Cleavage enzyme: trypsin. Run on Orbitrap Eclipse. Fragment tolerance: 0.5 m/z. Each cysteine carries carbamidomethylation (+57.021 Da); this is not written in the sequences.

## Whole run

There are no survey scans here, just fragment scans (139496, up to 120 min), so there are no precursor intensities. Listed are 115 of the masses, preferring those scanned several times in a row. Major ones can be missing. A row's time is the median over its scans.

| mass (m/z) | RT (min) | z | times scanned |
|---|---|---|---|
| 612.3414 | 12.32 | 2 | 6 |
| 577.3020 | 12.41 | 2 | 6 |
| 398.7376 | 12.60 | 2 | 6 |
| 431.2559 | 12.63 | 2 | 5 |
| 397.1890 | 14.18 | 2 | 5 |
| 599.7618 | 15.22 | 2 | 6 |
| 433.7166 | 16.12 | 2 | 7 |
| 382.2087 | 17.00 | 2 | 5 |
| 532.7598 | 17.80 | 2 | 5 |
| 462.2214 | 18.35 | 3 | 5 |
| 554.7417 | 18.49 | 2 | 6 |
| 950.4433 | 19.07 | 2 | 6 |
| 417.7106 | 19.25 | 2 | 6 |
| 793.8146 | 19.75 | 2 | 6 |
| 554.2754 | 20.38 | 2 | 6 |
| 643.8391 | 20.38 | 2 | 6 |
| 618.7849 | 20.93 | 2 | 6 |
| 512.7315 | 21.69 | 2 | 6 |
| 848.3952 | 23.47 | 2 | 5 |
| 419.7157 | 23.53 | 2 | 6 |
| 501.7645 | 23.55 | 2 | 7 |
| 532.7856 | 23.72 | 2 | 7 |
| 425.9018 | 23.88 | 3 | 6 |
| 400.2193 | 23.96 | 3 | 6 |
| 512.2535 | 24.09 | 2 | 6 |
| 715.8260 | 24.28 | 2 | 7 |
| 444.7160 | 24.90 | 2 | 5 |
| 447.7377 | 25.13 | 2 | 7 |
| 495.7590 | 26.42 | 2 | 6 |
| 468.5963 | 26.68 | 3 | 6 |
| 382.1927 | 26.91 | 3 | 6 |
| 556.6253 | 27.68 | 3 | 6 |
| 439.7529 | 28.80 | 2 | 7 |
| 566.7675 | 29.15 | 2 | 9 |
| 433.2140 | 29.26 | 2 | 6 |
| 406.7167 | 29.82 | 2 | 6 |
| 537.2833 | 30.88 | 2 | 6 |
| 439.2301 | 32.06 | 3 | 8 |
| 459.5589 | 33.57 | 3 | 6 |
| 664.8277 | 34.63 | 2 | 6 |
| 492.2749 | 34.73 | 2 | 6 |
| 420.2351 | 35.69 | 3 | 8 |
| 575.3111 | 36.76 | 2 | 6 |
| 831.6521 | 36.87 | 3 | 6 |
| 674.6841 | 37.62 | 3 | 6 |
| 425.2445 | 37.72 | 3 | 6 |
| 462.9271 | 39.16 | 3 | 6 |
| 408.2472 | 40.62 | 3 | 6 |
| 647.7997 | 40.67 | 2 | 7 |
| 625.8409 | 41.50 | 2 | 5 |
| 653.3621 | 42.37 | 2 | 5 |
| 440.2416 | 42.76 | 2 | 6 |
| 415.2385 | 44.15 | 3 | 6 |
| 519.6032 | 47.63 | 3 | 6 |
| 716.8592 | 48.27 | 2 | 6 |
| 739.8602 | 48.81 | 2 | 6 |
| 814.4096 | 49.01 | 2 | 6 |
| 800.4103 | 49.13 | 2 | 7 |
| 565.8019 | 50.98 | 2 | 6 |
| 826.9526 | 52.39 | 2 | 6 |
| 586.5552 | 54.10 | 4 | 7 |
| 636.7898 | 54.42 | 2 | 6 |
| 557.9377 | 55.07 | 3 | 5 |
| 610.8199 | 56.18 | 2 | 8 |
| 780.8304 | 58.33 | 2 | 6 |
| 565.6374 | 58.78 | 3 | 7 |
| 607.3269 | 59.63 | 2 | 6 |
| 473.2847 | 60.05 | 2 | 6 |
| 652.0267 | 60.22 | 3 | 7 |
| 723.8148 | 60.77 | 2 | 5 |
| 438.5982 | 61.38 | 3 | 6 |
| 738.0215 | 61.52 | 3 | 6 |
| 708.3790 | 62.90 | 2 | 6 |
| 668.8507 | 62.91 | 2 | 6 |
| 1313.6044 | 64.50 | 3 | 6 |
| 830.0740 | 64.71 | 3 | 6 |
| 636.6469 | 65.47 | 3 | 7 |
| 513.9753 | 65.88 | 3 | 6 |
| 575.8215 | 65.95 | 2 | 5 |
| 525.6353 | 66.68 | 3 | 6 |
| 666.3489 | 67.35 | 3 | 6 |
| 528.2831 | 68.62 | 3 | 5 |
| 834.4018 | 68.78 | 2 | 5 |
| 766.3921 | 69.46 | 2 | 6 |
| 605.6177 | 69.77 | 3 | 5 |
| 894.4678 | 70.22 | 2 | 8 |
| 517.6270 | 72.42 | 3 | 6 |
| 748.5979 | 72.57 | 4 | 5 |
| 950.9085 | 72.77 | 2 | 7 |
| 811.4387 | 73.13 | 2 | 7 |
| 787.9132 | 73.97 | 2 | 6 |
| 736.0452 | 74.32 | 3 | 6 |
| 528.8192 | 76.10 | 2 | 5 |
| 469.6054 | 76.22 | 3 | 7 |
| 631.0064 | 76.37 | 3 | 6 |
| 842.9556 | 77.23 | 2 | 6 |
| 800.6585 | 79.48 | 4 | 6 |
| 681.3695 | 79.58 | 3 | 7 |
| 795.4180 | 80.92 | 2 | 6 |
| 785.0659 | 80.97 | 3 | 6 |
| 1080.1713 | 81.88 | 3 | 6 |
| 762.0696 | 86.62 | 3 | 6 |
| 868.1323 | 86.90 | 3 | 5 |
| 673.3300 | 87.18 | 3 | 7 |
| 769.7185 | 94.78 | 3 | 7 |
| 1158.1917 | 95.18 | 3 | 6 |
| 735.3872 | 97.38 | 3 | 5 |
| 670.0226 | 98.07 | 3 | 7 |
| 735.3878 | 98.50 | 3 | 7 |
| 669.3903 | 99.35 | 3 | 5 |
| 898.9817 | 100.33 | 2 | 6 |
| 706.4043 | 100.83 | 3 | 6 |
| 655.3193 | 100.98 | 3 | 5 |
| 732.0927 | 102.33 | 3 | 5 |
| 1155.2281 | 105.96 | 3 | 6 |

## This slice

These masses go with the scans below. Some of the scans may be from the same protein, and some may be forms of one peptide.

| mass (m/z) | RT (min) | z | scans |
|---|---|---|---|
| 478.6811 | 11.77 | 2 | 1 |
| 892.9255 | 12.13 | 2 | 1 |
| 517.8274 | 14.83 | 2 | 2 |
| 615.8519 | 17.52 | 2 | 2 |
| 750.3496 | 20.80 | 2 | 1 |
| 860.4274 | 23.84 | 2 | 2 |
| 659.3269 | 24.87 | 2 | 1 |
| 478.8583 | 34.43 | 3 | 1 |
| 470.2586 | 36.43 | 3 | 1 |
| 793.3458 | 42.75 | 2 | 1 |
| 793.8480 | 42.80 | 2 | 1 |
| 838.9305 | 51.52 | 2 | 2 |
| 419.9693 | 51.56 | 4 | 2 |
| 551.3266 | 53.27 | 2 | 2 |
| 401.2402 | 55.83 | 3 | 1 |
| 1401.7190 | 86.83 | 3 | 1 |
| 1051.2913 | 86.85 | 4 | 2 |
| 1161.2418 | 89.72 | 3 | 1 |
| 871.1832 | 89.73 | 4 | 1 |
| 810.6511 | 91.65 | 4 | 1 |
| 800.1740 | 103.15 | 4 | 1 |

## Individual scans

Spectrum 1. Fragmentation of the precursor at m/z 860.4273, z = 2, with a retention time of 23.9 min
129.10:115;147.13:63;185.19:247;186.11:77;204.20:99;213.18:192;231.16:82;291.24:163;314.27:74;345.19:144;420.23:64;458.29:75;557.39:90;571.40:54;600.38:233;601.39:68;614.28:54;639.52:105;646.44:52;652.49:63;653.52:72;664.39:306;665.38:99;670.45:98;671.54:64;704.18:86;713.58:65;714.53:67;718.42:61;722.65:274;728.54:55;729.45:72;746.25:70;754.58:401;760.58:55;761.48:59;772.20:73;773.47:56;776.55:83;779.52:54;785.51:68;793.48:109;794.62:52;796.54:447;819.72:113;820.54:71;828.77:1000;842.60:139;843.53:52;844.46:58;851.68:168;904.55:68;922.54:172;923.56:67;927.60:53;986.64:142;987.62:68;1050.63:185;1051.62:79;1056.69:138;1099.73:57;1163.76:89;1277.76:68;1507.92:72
Peak labels: y1 +K (147.13) | y2 +G (204.20) | y3 +S (291.24) | y4 +E (420.23) | y6 +PM[+15.9949] (664.39) | y7 +E (793.48) | y8 +E (922.54) | y9 +K (1050.63) | y10 +L (1163.76) | y11 +N (1277.76) | y11^2+ (639.52) | y12^2+ +E (704.18) | y13 +T (1507.92) | y13^2+ (754.58) | b2 +LV (213.18) | b3 +T (314.27) | b5 +EN (557.39) | b6 +L (670.45) | b8 +KE (927.60) | b9 +E (1056.69) | y1-18 (129.10) | y6-18 (646.44) | y8-18 (904.55) | b6-18 (652.49) | b6-17 (653.52) | a2 (185.19) | prec-18^2+ (851.68) | y6 M+1 (665.38) | y7 M+1 (794.62) | y8 M+1 (923.56) | y9 M+1 (1051.62)
First choice: LVTENLKEEPM[+15.9949]ESGK (confident)

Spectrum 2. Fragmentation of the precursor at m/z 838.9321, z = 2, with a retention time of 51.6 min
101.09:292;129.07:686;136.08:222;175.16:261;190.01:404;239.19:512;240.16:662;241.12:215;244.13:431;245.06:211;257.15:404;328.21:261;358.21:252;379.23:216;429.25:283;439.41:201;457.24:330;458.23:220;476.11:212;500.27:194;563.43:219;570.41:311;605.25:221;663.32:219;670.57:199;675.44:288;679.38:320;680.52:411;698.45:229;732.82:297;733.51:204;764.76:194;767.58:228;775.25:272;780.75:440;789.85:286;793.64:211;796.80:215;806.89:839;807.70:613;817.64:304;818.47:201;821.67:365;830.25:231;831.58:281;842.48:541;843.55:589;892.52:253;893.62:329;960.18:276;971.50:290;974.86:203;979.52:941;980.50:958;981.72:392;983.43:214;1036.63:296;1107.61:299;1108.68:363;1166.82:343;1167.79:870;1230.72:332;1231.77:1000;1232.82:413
Peak labels: y1 +R (175.16) | y3 +GF (379.23) | y5 +YH (679.38) | y6 +Y (842.48) | y7 +H (979.52) | y8 +K (1107.61) | y10^2+ +EL (675.44) | y11^2+ +D (732.82) | b3 +VLD (328.21) | b4 +E (457.24) | b5 +L (570.41) | b6 +K (698.45) | b4-18 (439.41) | b6-18 (680.52) | a4 (429.25) | prec-18^2+ (830.25) | imm Y (136.08)
First choice: VLDELKHYYHGFR (confident)

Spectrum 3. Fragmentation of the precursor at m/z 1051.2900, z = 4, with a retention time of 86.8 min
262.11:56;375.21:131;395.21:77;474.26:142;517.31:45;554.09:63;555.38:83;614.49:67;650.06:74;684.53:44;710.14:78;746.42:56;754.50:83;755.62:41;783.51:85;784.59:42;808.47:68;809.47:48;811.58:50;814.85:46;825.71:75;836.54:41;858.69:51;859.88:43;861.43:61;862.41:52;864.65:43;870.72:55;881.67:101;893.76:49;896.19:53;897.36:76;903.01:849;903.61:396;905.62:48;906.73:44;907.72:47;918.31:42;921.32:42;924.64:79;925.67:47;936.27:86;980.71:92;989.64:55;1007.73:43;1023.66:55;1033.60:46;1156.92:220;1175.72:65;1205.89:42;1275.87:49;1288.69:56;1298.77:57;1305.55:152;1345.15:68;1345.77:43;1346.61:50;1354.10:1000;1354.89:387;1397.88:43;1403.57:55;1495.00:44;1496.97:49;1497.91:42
Peak labels: y5 (517.31) | y7 +ND (746.42) | y8 +D (861.43) | y9 +K (989.64) | y11 +SV (1175.72) | y12 +I (1288.69) | y19^2+ (1007.73) | y22^2+ +PNS (1156.92) | y25^2+ +PAE (1305.55) | y26^2+ +P (1354.10) | y26^3+ (903.01) | y27^3+ +V (936.27) | b2 +M[+15.9949]N (262.11) | b3 +I (375.21) | b4 +V (474.26) | b6 +PI (684.53) | b7 +V (783.51) | b12 (1298.77) | b13 +V (1397.88) | b17^2+ (881.67) | b7 M+1 (784.59)
First choice: M[+15.9949]NIVPIVNTNDAVVPPAEPNSDLQGVNVISVKDNDSLAAR (confident)

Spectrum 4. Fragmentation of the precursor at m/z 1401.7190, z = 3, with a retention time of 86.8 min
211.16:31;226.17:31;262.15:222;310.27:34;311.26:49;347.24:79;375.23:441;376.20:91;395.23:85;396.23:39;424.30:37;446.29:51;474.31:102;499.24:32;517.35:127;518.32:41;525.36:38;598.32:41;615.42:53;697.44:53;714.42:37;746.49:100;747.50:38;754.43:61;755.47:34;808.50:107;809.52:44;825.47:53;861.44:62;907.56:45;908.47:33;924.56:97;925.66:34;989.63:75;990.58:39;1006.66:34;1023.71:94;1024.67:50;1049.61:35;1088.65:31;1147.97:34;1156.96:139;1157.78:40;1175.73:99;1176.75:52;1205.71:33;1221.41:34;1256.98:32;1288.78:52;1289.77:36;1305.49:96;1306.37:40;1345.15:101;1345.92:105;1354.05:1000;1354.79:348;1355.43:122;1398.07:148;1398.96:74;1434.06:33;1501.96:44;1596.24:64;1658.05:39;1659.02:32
Peak labels: y5 (517.35) | y7 +ND (746.49) | y8 +D (861.44) | y9 +K (989.63) | y10 +V (1088.65) | y11 +S (1175.73) | y12 +I (1288.78) | y14 +NV (1501.96) | y16 +GV (1658.05) | y22^2+ (1156.96) | y23^2+ +E (1221.41) | y24^2+ +A (1256.98) | y25^2+ +P (1305.49) | y26^2+ +P (1354.05) | b2 +M[+15.9949]N (262.15) | b3 +I (375.23) | b4 +V (474.31) | y6-17 (615.42) | y23-18^3+ (808.50) | a3 (347.24) | a4 (446.29) | y26-17^2+ or y26-18^2+ (1345.15) | b3 M+1 (376.20) | y5 M+1 (518.32) | y7 M+1 (747.50) | y9 M+1 (990.58) | y11 M+1 (1176.75) | y12 M+1 (1289.77) | y16 M+1 (1659.02)
First choice: M[+15.9949]NIVPIVNTNDAVVPPAEPNSDLQGVNVISVKDNDSLAAR selected as M+1 (likely); else M[+15.9949]NIVPIVNTNDAVVPPAEPN[+0.9840]SDLQGVNVISVKDNDSLAAR (unlikely)
Either deamidation, or the instrument picked a heavier isotope.

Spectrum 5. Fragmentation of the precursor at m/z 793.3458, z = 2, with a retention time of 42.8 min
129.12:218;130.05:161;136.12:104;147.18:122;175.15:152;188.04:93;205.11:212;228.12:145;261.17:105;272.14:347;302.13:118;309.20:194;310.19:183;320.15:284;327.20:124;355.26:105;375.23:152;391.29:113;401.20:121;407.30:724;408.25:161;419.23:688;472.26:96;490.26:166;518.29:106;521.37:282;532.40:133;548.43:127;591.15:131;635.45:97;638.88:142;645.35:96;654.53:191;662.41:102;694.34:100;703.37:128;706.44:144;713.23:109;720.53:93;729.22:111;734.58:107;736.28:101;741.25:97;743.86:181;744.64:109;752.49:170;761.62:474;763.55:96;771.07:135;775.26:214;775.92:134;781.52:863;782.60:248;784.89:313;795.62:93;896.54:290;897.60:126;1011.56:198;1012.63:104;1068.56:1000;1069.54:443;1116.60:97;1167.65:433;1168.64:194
Peak labels: y1 +K (147.18) | y3 +PY (407.30) | y4 +N (521.37) | y6 +PY (781.52) | y7 +D (896.54) | y8 +D (1011.56) | y9 +G (1068.56) | y10 +V (1167.65) | y13^2+ +DGM[+15.9949] (743.86) | b3 +VDG (272.14) | b4 +M[+15.9949] (419.23) | b5 +V (518.29) | y1-18 (129.12) | y6-18 (763.55) | b4-18 (401.20) | a4 (391.29) | a5 (490.26) | a7 (662.41) | imm Y (136.12) | y3 M+1 (408.25) | y6 M+1 (782.60) | y7 M+1 (897.60) | y8 M+1 (1012.63) | y9 M+1 (1069.54) | y10 M+1 (1168.64)
First choice: VDGM[+15.9949]VGDDPYNPYK (confident)

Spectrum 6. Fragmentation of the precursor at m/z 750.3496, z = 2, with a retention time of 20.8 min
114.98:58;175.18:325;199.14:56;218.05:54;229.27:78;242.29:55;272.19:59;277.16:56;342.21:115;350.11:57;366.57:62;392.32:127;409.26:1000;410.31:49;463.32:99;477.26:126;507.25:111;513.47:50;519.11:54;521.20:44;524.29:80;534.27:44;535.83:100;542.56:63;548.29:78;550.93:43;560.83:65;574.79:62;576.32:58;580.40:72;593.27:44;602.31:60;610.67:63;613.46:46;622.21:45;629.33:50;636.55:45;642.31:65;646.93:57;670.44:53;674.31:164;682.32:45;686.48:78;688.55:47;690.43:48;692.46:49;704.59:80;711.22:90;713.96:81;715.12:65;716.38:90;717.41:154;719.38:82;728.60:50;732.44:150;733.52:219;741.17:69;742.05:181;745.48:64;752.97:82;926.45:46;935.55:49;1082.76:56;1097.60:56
Peak labels: y1 +R (175.18) | y6 (716.38) | y12^2+ (670.44) | b2 +CG (218.05) | b5 +AET (519.11) | b6-18 (629.33)
First choice: CGAETQHEGLELR (likely)

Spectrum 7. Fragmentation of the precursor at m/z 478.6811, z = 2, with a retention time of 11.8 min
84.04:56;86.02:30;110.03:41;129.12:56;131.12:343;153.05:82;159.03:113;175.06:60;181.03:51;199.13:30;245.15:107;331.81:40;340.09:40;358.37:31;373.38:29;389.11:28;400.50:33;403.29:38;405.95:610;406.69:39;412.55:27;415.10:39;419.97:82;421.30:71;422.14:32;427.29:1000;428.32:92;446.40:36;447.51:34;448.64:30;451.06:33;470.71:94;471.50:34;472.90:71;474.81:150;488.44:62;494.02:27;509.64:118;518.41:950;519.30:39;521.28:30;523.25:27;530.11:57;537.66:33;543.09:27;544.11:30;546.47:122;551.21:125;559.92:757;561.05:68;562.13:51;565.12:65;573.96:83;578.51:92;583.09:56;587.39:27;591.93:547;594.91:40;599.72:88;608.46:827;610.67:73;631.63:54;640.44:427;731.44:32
Peak labels: y4 (509.64) | y5 +T (610.67) | b5 (608.46)
First choice: GCETCSSR (likely)

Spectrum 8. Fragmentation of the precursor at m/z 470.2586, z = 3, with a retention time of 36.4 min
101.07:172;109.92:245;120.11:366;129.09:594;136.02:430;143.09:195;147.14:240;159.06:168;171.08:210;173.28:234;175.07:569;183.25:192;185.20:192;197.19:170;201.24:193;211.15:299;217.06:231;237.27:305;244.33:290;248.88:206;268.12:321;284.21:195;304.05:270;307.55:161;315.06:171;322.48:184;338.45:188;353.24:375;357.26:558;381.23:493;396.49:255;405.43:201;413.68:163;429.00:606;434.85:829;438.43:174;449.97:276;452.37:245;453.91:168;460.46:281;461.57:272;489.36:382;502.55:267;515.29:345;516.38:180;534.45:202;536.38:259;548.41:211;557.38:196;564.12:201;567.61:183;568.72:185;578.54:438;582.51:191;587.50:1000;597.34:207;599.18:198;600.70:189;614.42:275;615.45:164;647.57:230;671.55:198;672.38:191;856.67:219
Peak labels: y1 +K (147.14) | y4 +WNS (534.45) | b2 +GL (171.08) | b3 +L (284.21) | b9^2+ (438.43) | y1-18 (129.09) | a2 (143.09) | imm F (120.11) | imm W (159.06)
First choice: GLLFGKSATWNSK (unlikely)

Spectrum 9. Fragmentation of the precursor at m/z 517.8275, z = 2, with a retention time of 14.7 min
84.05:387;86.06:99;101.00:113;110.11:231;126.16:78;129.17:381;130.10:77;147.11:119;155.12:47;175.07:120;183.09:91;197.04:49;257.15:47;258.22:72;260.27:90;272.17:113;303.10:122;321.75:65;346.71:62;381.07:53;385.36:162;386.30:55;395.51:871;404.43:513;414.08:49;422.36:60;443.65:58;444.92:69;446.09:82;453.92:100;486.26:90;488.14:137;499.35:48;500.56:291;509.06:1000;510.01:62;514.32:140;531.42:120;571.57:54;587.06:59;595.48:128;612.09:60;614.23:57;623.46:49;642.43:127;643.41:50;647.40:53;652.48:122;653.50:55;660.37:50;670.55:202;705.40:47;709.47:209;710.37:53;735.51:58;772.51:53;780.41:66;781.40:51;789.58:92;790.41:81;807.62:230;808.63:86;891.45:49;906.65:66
Peak labels: nothing assigned
First choice: none found

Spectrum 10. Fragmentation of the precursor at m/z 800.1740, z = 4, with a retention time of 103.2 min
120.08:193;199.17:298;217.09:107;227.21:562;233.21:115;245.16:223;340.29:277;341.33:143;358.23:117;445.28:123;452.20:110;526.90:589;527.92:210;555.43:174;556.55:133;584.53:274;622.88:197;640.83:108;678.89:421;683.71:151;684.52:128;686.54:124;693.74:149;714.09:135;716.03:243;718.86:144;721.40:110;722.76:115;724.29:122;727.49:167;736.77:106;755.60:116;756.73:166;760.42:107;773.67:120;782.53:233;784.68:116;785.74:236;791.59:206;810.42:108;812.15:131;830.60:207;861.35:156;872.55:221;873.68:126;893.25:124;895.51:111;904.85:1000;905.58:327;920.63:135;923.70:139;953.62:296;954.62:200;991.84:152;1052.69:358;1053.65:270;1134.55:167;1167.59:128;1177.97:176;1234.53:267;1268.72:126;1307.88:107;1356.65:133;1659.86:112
Peak labels: y3 +YNR (452.20) | y5 +FK (727.49) | y8 +PEV (1052.69) | y8^2+ (526.90) | y9 +D (1167.59) | y10 +T (1268.72) | y17^3+ (724.29) | y18^2+ +P (1134.55) | y18^3+ (756.73) | y19^3+ +S (785.74) | y20^2+ +L (1234.53) | y21^2+ +F (1307.88) | y21^3+ (872.55) | y22^2+ +P (1356.65) | y22^3+ (904.85) | y23^3+ +F (953.62) | b2 +LL (227.21) | b3 +L (340.29) | a2 (199.17) | b5 or y9^2+ (584.53) | y19^2+ or b20-18^2+ (1177.97) | imm F (120.08) | y8 M+1 (1053.65)
First choice: LLLFPFLSPQRDPEIYTDPEVFKYNR (confident)

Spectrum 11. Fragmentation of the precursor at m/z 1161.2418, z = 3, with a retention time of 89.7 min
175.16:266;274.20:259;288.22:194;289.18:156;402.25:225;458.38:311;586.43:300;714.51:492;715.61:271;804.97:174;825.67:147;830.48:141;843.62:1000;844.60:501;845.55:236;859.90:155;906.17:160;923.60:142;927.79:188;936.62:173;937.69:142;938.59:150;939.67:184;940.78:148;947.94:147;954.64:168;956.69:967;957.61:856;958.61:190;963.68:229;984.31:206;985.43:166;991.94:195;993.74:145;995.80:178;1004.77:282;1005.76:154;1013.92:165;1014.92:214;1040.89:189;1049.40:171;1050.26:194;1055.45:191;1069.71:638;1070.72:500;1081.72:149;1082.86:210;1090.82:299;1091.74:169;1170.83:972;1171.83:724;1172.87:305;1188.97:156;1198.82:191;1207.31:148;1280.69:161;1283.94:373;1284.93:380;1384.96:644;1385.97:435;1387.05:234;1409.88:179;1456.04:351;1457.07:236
Peak labels: y1 +R (175.16) | y2 +I (288.22) | y4 +GL (458.38) | y5 +Q (586.43) | y6 +Q (714.51) | y7 +E (843.62) | y8 +L (956.69) | y9 +L (1069.71) | y10 +T (1170.83) | y11 +L (1283.94) | y12 +T (1384.96) | y13 +A (1456.04) | b2 +LC (274.20) | b3 +Q (402.25) | b16^2+ (906.17) | b18^2+ +NT (1013.92) | b19^2+ +A (1049.40) | y8-18 (938.59) | y8-17 (939.67) | b18-18^2+ (1004.77) | b20-18^2+ (1090.82) | y6 M+1 (715.61) | y7 M+1 (844.60) | y9 M+1 (1070.72) | y10 M+1 (1171.83) | y12 M+1 (1385.97) | y13 M+1 (1457.07)
First choice: LCQPEGIHICDGTEAENTATLTLLEQQGLIR selected as M+1 (possible); else LCQPEGIHICDGTEAEN[+0.9840]TATLTLLEQQGLIR (unlikely)
Either deamidation, or the instrument picked a heavier isotope.

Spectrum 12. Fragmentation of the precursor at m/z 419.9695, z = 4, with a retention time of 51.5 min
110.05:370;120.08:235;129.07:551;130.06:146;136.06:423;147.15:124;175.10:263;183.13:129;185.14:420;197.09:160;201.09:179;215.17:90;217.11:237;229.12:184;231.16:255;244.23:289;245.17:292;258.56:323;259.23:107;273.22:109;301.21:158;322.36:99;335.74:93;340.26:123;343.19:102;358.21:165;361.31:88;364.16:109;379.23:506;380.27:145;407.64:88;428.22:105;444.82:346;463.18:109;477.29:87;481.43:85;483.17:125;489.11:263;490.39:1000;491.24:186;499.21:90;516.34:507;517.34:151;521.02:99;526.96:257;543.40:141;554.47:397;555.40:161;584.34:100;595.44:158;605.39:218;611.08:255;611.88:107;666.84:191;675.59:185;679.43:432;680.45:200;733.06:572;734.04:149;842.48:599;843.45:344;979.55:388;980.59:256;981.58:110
The same neutral mass as scan 2, at another charge and at about the same time. The peaks in common include that scan's y1, y3, y5, y6, y7, y10^2+ and y11^2+.
Peak labels: y1 +R (175.10) | y2 +F (322.36) | y3 +G (379.23) | y4 +H (516.34) | y5 +Y (679.43) | y5^2+ (340.26) | y6 +Y (842.48) | y7 +H (979.55) | y7^2+ (490.39) | y8^2+ +K (554.47) | y9^2+ +L (611.08) | y10^2+ +E (675.59) | y11^2+ +D (733.06) | y3-18 (361.31) | a2 (185.14) | imm H (110.05) | imm F (120.08) | imm Y (136.06) | y3 M+1 (380.27) | y4 M+1 (517.34) | y5 M+1 (680.45) | y6 M+1 (843.45)
First choice: VLDELKHYYHGFR (confident)

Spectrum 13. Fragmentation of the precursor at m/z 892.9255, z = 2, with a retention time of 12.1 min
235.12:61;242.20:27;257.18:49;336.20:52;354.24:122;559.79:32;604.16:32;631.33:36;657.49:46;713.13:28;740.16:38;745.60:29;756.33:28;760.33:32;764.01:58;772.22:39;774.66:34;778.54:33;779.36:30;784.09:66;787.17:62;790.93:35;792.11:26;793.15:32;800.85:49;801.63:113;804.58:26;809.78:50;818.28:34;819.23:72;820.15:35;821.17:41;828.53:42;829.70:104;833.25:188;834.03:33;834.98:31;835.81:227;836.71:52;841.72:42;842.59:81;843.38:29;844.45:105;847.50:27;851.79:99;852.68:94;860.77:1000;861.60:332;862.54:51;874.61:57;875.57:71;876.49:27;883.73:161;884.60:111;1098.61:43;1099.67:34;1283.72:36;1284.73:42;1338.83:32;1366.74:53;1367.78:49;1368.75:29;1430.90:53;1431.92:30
Peak labels: y2 +HT (257.18) | y3 +P (354.24) | y14^2+ (835.81) | b2 +IQ (242.20) | b9 (1098.61) | b11 +GQ (1283.72) | b14^2+ +M[+15.9949]PH (833.25) | y3-18 (336.20) | prec-18^2+ (883.73)
First choice: IQAQEDREKGQM[+15.9949]PHT selected as M+1 (confident)

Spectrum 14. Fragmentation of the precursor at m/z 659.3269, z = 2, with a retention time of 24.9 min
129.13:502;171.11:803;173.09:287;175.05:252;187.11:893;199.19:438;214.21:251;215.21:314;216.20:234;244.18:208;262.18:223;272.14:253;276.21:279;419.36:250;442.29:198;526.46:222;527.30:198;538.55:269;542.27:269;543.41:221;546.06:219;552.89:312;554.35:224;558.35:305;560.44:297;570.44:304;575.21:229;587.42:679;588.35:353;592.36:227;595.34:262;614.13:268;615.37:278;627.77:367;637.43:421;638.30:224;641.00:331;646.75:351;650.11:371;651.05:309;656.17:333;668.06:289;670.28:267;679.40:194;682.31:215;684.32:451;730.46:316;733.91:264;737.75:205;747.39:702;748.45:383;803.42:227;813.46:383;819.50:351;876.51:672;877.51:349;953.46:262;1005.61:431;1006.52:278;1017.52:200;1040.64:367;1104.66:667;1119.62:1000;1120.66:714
Peak labels: y1 +R (175.05) | y2 +T (276.21) | y5 +PTI (587.42) | y6 +C (747.39) | y7 +E (876.51) | y8 +E (1005.61) | y9 +N (1119.62) | y9^2+ (560.44) | b2 +VV (199.19) | b4 +NE (442.29) | b5-17 (554.35) | a2 (171.11) | prec-18^2+ (650.11) | y6 M+1 (748.45) | y7 M+1 (877.51) | y8 M+1 (1006.52) | y9 M+1 (1120.66)
First choice: VVNEECPTITR (probable)

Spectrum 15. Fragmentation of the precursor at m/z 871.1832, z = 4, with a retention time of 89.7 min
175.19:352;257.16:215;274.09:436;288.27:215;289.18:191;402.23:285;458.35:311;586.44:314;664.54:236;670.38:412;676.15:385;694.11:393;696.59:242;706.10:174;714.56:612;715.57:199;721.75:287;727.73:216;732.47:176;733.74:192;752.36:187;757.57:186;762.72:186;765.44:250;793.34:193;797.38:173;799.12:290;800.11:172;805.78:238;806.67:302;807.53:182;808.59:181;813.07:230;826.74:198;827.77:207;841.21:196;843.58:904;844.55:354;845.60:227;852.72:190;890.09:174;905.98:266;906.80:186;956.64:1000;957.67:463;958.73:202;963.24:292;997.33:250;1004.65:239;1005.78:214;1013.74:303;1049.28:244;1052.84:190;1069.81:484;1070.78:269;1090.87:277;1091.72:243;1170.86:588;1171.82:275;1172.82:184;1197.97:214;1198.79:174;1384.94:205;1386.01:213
Peak labels: y1 +R (175.19) | y2 +I (288.27) | y4 +GL (458.35) | y5 +Q (586.44) | y6 +Q (714.56) | y7 +E (843.58) | y8 +L (956.64) | y9 +L (1069.81) | y10 +T (1170.86) | y12 +TL (1384.94) | b2 +LC (274.09) | b3 +Q (402.23) | b16^2+ (905.98) | b17^2+ +N (963.24) | b18^2+ +T (1013.74) | b19^2+ +A (1049.28) | b18-18^2+ (1004.65) | y6 M+1 (715.57) | y7 M+1 (844.55) | y8 M+1 (957.67) | y9 M+1 (1070.78) | y10 M+1 (1171.82) | y12 M+1 (1386.01)
First choice: LCQPEGIHICDGTEAENTATLTLLEQQGLIR selected as M+1 (probable)

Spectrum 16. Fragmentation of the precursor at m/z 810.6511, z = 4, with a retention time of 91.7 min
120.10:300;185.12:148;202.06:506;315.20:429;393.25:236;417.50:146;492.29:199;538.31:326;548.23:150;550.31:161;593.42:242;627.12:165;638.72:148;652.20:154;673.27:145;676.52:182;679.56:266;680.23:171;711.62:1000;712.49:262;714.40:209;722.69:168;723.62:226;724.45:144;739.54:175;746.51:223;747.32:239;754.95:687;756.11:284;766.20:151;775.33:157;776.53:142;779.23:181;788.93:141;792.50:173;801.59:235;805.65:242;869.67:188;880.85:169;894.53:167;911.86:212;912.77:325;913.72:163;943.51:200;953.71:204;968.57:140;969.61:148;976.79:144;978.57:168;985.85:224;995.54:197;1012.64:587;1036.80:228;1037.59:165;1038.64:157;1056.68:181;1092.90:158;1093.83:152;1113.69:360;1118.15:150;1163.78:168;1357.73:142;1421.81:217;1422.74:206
Peak labels: y4 (538.31) | y11 (1421.81) | y11^2+ (711.62) | y12^2+ +S (754.95) | y15^2+ +SNL (911.86) | y16^2+ +F (985.85) | y18^2+ +LT (1092.90) | b2 +SN (202.06) | b3 +L (315.20) | b9 (943.51) | b10 +I (1056.68) | b2-17 (185.12) | imm F (120.10) | y11 M+1 (1422.74)
First choice: SNLLTQDNGILTFSNLSPGQYYFKPM[+15.9949]M[+15.9949]K (probable)

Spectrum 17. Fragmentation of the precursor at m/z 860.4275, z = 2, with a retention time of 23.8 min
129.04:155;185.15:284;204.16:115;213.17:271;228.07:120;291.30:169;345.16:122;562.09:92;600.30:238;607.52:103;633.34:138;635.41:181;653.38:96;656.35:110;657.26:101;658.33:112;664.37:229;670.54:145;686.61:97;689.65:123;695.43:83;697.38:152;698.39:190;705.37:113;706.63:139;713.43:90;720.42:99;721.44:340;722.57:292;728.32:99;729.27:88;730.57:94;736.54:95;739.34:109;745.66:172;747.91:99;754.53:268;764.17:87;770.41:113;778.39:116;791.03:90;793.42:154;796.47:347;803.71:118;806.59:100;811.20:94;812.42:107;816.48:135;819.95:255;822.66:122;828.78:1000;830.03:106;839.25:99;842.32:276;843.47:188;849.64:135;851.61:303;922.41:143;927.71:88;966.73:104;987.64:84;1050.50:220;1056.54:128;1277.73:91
The same precursor as scan 1 and at about the same time. Recurring here: scan 1's y2, y3, y6, y7, y8, y9, y11 and y13^2+.
Peak labels: y2 +GK (204.16) | y3 +S (291.30) | y6 +PM[+15.9949]E (664.37) | y7 +E (793.42) | y8 +E (922.41) | y9 +K (1050.50) | y11 +NL (1277.73) | y13^2+ +TE (754.53) | b2 +LV (213.17) | b6 (670.54) | b8 +KE (927.71) | b9 +E (1056.54) | b6-17 (653.38) | a2 (185.15) | prec-18^2+ (851.61)
First choice: LVTENLKEEPM[+15.9949]ESGK (confident)

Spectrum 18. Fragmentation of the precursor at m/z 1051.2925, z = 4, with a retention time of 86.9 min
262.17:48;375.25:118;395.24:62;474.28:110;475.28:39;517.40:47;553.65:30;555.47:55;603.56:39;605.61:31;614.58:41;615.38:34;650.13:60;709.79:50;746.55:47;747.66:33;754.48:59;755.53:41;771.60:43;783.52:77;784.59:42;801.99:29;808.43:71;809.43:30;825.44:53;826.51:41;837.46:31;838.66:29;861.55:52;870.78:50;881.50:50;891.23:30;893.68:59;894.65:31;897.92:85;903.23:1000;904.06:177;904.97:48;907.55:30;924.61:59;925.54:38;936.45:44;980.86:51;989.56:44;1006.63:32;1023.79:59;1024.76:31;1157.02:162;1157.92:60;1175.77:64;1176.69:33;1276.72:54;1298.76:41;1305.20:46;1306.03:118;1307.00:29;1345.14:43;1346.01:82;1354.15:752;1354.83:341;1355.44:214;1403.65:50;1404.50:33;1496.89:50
Same precursor as scan 3 and at about the same time. Recurring here: scan 3's y7, y8, y9, y11, y22^2+, y25^2+, y26^2+ and y26^3+.
Peak labels: y5 (517.40) | y7 +ND (746.55) | y8 +D (861.55) | y9 +K (989.56) | y11 +SV (1175.77) | y17^2+ (893.68) | y22^2+ (1157.02) | y25^2+ +PAE (1305.20) | y26^2+ +P (1354.15) | y26^3+ (903.23) | b2 +M[+15.9949]N (262.17) | b3 +I (375.25) | b4 +V (474.28) | b7 +PIV (783.52) | b12 (1298.76) | b14 +VV (1496.89) | b4 M+1 (475.28) | b7 M+1 (784.59) | y11 M+1 (1176.69)
First choice: M[+15.9949]NIVPIVNTNDAVVPPAEPNSDLQGVNVISVKDNDSLAAR (probable)

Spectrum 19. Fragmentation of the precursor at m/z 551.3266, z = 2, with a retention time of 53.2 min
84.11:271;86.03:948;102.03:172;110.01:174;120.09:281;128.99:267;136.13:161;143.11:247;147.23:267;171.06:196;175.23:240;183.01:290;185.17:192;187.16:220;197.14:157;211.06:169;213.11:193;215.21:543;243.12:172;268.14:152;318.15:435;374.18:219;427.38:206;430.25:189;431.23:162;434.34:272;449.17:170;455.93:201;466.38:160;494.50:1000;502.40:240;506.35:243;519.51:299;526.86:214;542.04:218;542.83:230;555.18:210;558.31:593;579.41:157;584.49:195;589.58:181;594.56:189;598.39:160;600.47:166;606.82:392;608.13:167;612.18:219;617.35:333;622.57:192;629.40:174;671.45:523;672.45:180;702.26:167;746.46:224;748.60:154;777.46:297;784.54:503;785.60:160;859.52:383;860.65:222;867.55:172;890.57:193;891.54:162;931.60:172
Peak labels: y1 +R (175.23) | y4 +AAI (430.25) | y5 +Q (558.31) | y6 +I (671.45) | y7 +L (784.54) | y8 +M[+15.9949] (931.60) | y8^2+ (466.38) | b2 +AV (171.06) | b3 +M[+15.9949] (318.15) | b4 +L (431.23) | a2 (143.11) | imm L/I (86.03) | y7 M+1 (785.60)
First choice: AVM[+15.9949]LIQAAIR (confident)

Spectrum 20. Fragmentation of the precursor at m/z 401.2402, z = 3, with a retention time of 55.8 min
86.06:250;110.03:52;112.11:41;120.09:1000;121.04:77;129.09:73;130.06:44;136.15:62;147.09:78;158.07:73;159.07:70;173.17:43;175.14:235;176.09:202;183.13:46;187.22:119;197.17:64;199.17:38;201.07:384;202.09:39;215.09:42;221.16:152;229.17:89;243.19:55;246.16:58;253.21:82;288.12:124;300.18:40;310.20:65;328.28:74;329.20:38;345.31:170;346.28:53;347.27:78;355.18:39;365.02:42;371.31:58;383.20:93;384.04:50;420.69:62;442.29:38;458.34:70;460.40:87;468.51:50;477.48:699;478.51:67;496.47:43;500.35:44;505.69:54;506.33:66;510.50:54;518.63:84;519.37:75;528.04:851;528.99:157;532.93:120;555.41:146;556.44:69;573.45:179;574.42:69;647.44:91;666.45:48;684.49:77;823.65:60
Peak labels: y1 +R (175.14) | y3 +GL (345.31) | y4 +L (458.34) | y5 +P (555.41) | y6 +E (684.49) | y8^2+ +IR (477.48) | y9^2+ +T (528.04) | b5 (647.44) | y3-17 (328.28) | b4-18 (500.35) | a2 (221.16) | imm L/I (86.06) | imm F (120.09) | y5 M+1 (556.44)
First choice: FTIREPLGLR (confident)

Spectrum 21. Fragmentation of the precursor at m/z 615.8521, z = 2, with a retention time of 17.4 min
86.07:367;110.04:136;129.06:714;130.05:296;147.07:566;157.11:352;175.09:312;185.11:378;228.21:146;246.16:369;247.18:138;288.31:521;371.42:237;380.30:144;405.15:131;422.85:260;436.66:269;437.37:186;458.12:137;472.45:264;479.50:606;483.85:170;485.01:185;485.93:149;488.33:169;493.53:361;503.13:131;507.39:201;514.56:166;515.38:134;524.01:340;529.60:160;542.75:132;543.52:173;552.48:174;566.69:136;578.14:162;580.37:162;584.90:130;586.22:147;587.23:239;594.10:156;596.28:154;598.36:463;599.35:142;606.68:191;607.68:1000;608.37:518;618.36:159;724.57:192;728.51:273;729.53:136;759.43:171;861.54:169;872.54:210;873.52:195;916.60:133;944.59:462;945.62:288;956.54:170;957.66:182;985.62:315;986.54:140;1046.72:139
Peak labels: y1 +K (147.07) | y2 +V (246.16) | y4 +LL (472.45) | y5 +D (587.23) | y6 +H (724.57) | y7 +H (861.54) | y8^2+ +N (488.33) | y9 +A (1046.72) | y9^2+ (524.01) | y10^2+ +L (580.37) | b2 +AL (185.11) | b5 +ANH (507.39) | b7 +HD (759.43) | b8 +L (872.54) | b9 +L (985.62) | b9^2+ (493.53) | y1-18 (129.06) | a2 (157.11) | a3 or y2-18 (228.21) | prec-17^2+ (607.68) | imm L/I (86.07) | imm H (110.04) | b9 M+1 (986.54)
First choice: ALANHHDLLVK (confident)

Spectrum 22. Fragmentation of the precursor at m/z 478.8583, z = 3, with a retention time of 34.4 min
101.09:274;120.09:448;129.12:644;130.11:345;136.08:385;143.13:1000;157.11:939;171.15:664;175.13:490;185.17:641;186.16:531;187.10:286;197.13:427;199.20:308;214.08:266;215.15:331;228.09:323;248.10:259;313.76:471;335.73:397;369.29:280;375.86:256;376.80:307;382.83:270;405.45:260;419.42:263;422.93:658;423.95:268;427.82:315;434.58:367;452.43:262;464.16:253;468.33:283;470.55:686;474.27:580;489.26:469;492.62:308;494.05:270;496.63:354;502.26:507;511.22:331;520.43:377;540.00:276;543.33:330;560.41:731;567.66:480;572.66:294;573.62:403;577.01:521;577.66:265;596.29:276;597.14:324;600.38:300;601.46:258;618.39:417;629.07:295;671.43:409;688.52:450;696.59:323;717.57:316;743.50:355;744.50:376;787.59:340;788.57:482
Peak labels: nothing assigned
First choice: no confident match

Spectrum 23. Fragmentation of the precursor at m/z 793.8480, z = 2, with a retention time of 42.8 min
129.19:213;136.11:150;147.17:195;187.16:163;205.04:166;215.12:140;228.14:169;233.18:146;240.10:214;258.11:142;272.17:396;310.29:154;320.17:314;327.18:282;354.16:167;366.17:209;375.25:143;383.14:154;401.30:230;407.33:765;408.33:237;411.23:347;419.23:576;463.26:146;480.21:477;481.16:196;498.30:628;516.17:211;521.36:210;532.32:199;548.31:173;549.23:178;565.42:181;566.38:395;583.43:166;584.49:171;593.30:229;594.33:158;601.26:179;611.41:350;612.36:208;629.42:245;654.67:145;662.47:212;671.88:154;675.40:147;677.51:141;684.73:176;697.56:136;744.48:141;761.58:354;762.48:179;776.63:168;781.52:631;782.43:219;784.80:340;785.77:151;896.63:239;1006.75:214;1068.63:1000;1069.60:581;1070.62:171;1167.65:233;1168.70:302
Peak labels: y1 +K (147.17) | y2 +Y (310.29) | y3 +P (407.33) | y4 +N (521.36) | y6 +PY (781.52) | y7 +D (896.63) | y9 +GD (1068.63) | y10 +V (1167.65) | y10^2+ (584.49) | b2 +VD (215.12) | b3 +G (272.17) | b4 +M[+15.9949] (419.23) | y1-18 (129.19) | b4-18 (401.30) | a2 (187.16) | prec-18^2+ (784.80) | imm Y (136.11) | y3 M+1 (408.33) | y6 M+1 (782.43) | y9 M+1 (1069.60)
First choice: VDGM[+15.9949]VGDDPYNPYK selected as M+1 (confident)

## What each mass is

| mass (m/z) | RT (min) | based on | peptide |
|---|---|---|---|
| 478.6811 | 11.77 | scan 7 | GCETCSSR (uncertain) |
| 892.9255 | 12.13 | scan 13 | IQAQEDREKGQM[+15.9949]PHT selected as M+1 |
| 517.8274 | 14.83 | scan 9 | unassigned |
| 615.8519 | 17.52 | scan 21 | ALANHHDLLVK |
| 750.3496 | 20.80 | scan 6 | CGAETQHEGLELR (uncertain) |
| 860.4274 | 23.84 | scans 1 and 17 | LVTENLKEEPM[+15.9949]ESGK |
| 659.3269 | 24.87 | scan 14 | VVNEECPTITR |
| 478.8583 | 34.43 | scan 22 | unassigned |
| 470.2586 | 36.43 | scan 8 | GLLFGKSATWNSK (only a guess) |
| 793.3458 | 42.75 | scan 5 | VDGM[+15.9949]VGDDPYNPYK |
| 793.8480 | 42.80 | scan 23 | VDGM[+15.9949]VGDDPYNPYK selected as M+1 |
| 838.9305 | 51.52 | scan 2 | VLDELKHYYHGFR |
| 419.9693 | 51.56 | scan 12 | VLDELKHYYHGFR |
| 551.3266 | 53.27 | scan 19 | AVM[+15.9949]LIQAAIR |
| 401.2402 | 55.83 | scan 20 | FTIREPLGLR |
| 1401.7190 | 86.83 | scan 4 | M[+15.9949]NIVPIVNTNDAVVPPAEPNSDLQGVNVISVKDNDSLAAR selected as M+1 (uncertain) |
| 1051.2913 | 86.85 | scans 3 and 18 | M[+15.9949]NIVPIVNTNDAVVPPAEPNSDLQGVNVISVKDNDSLAAR |
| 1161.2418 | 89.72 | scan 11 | LCQPEGIHICDGTEAENTATLTLLEQQGLIR selected as M+1 (uncertain) |
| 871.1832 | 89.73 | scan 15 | LCQPEGIHICDGTEAENTATLTLLEQQGLIR selected as M+1 |
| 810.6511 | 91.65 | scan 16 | SNLLTQDNGILTFSNLSPGQYYFKPM[+15.9949]M[+15.9949]K |
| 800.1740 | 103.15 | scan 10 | LLLFPFLSPQRDPEIYTDPEVFKYNR |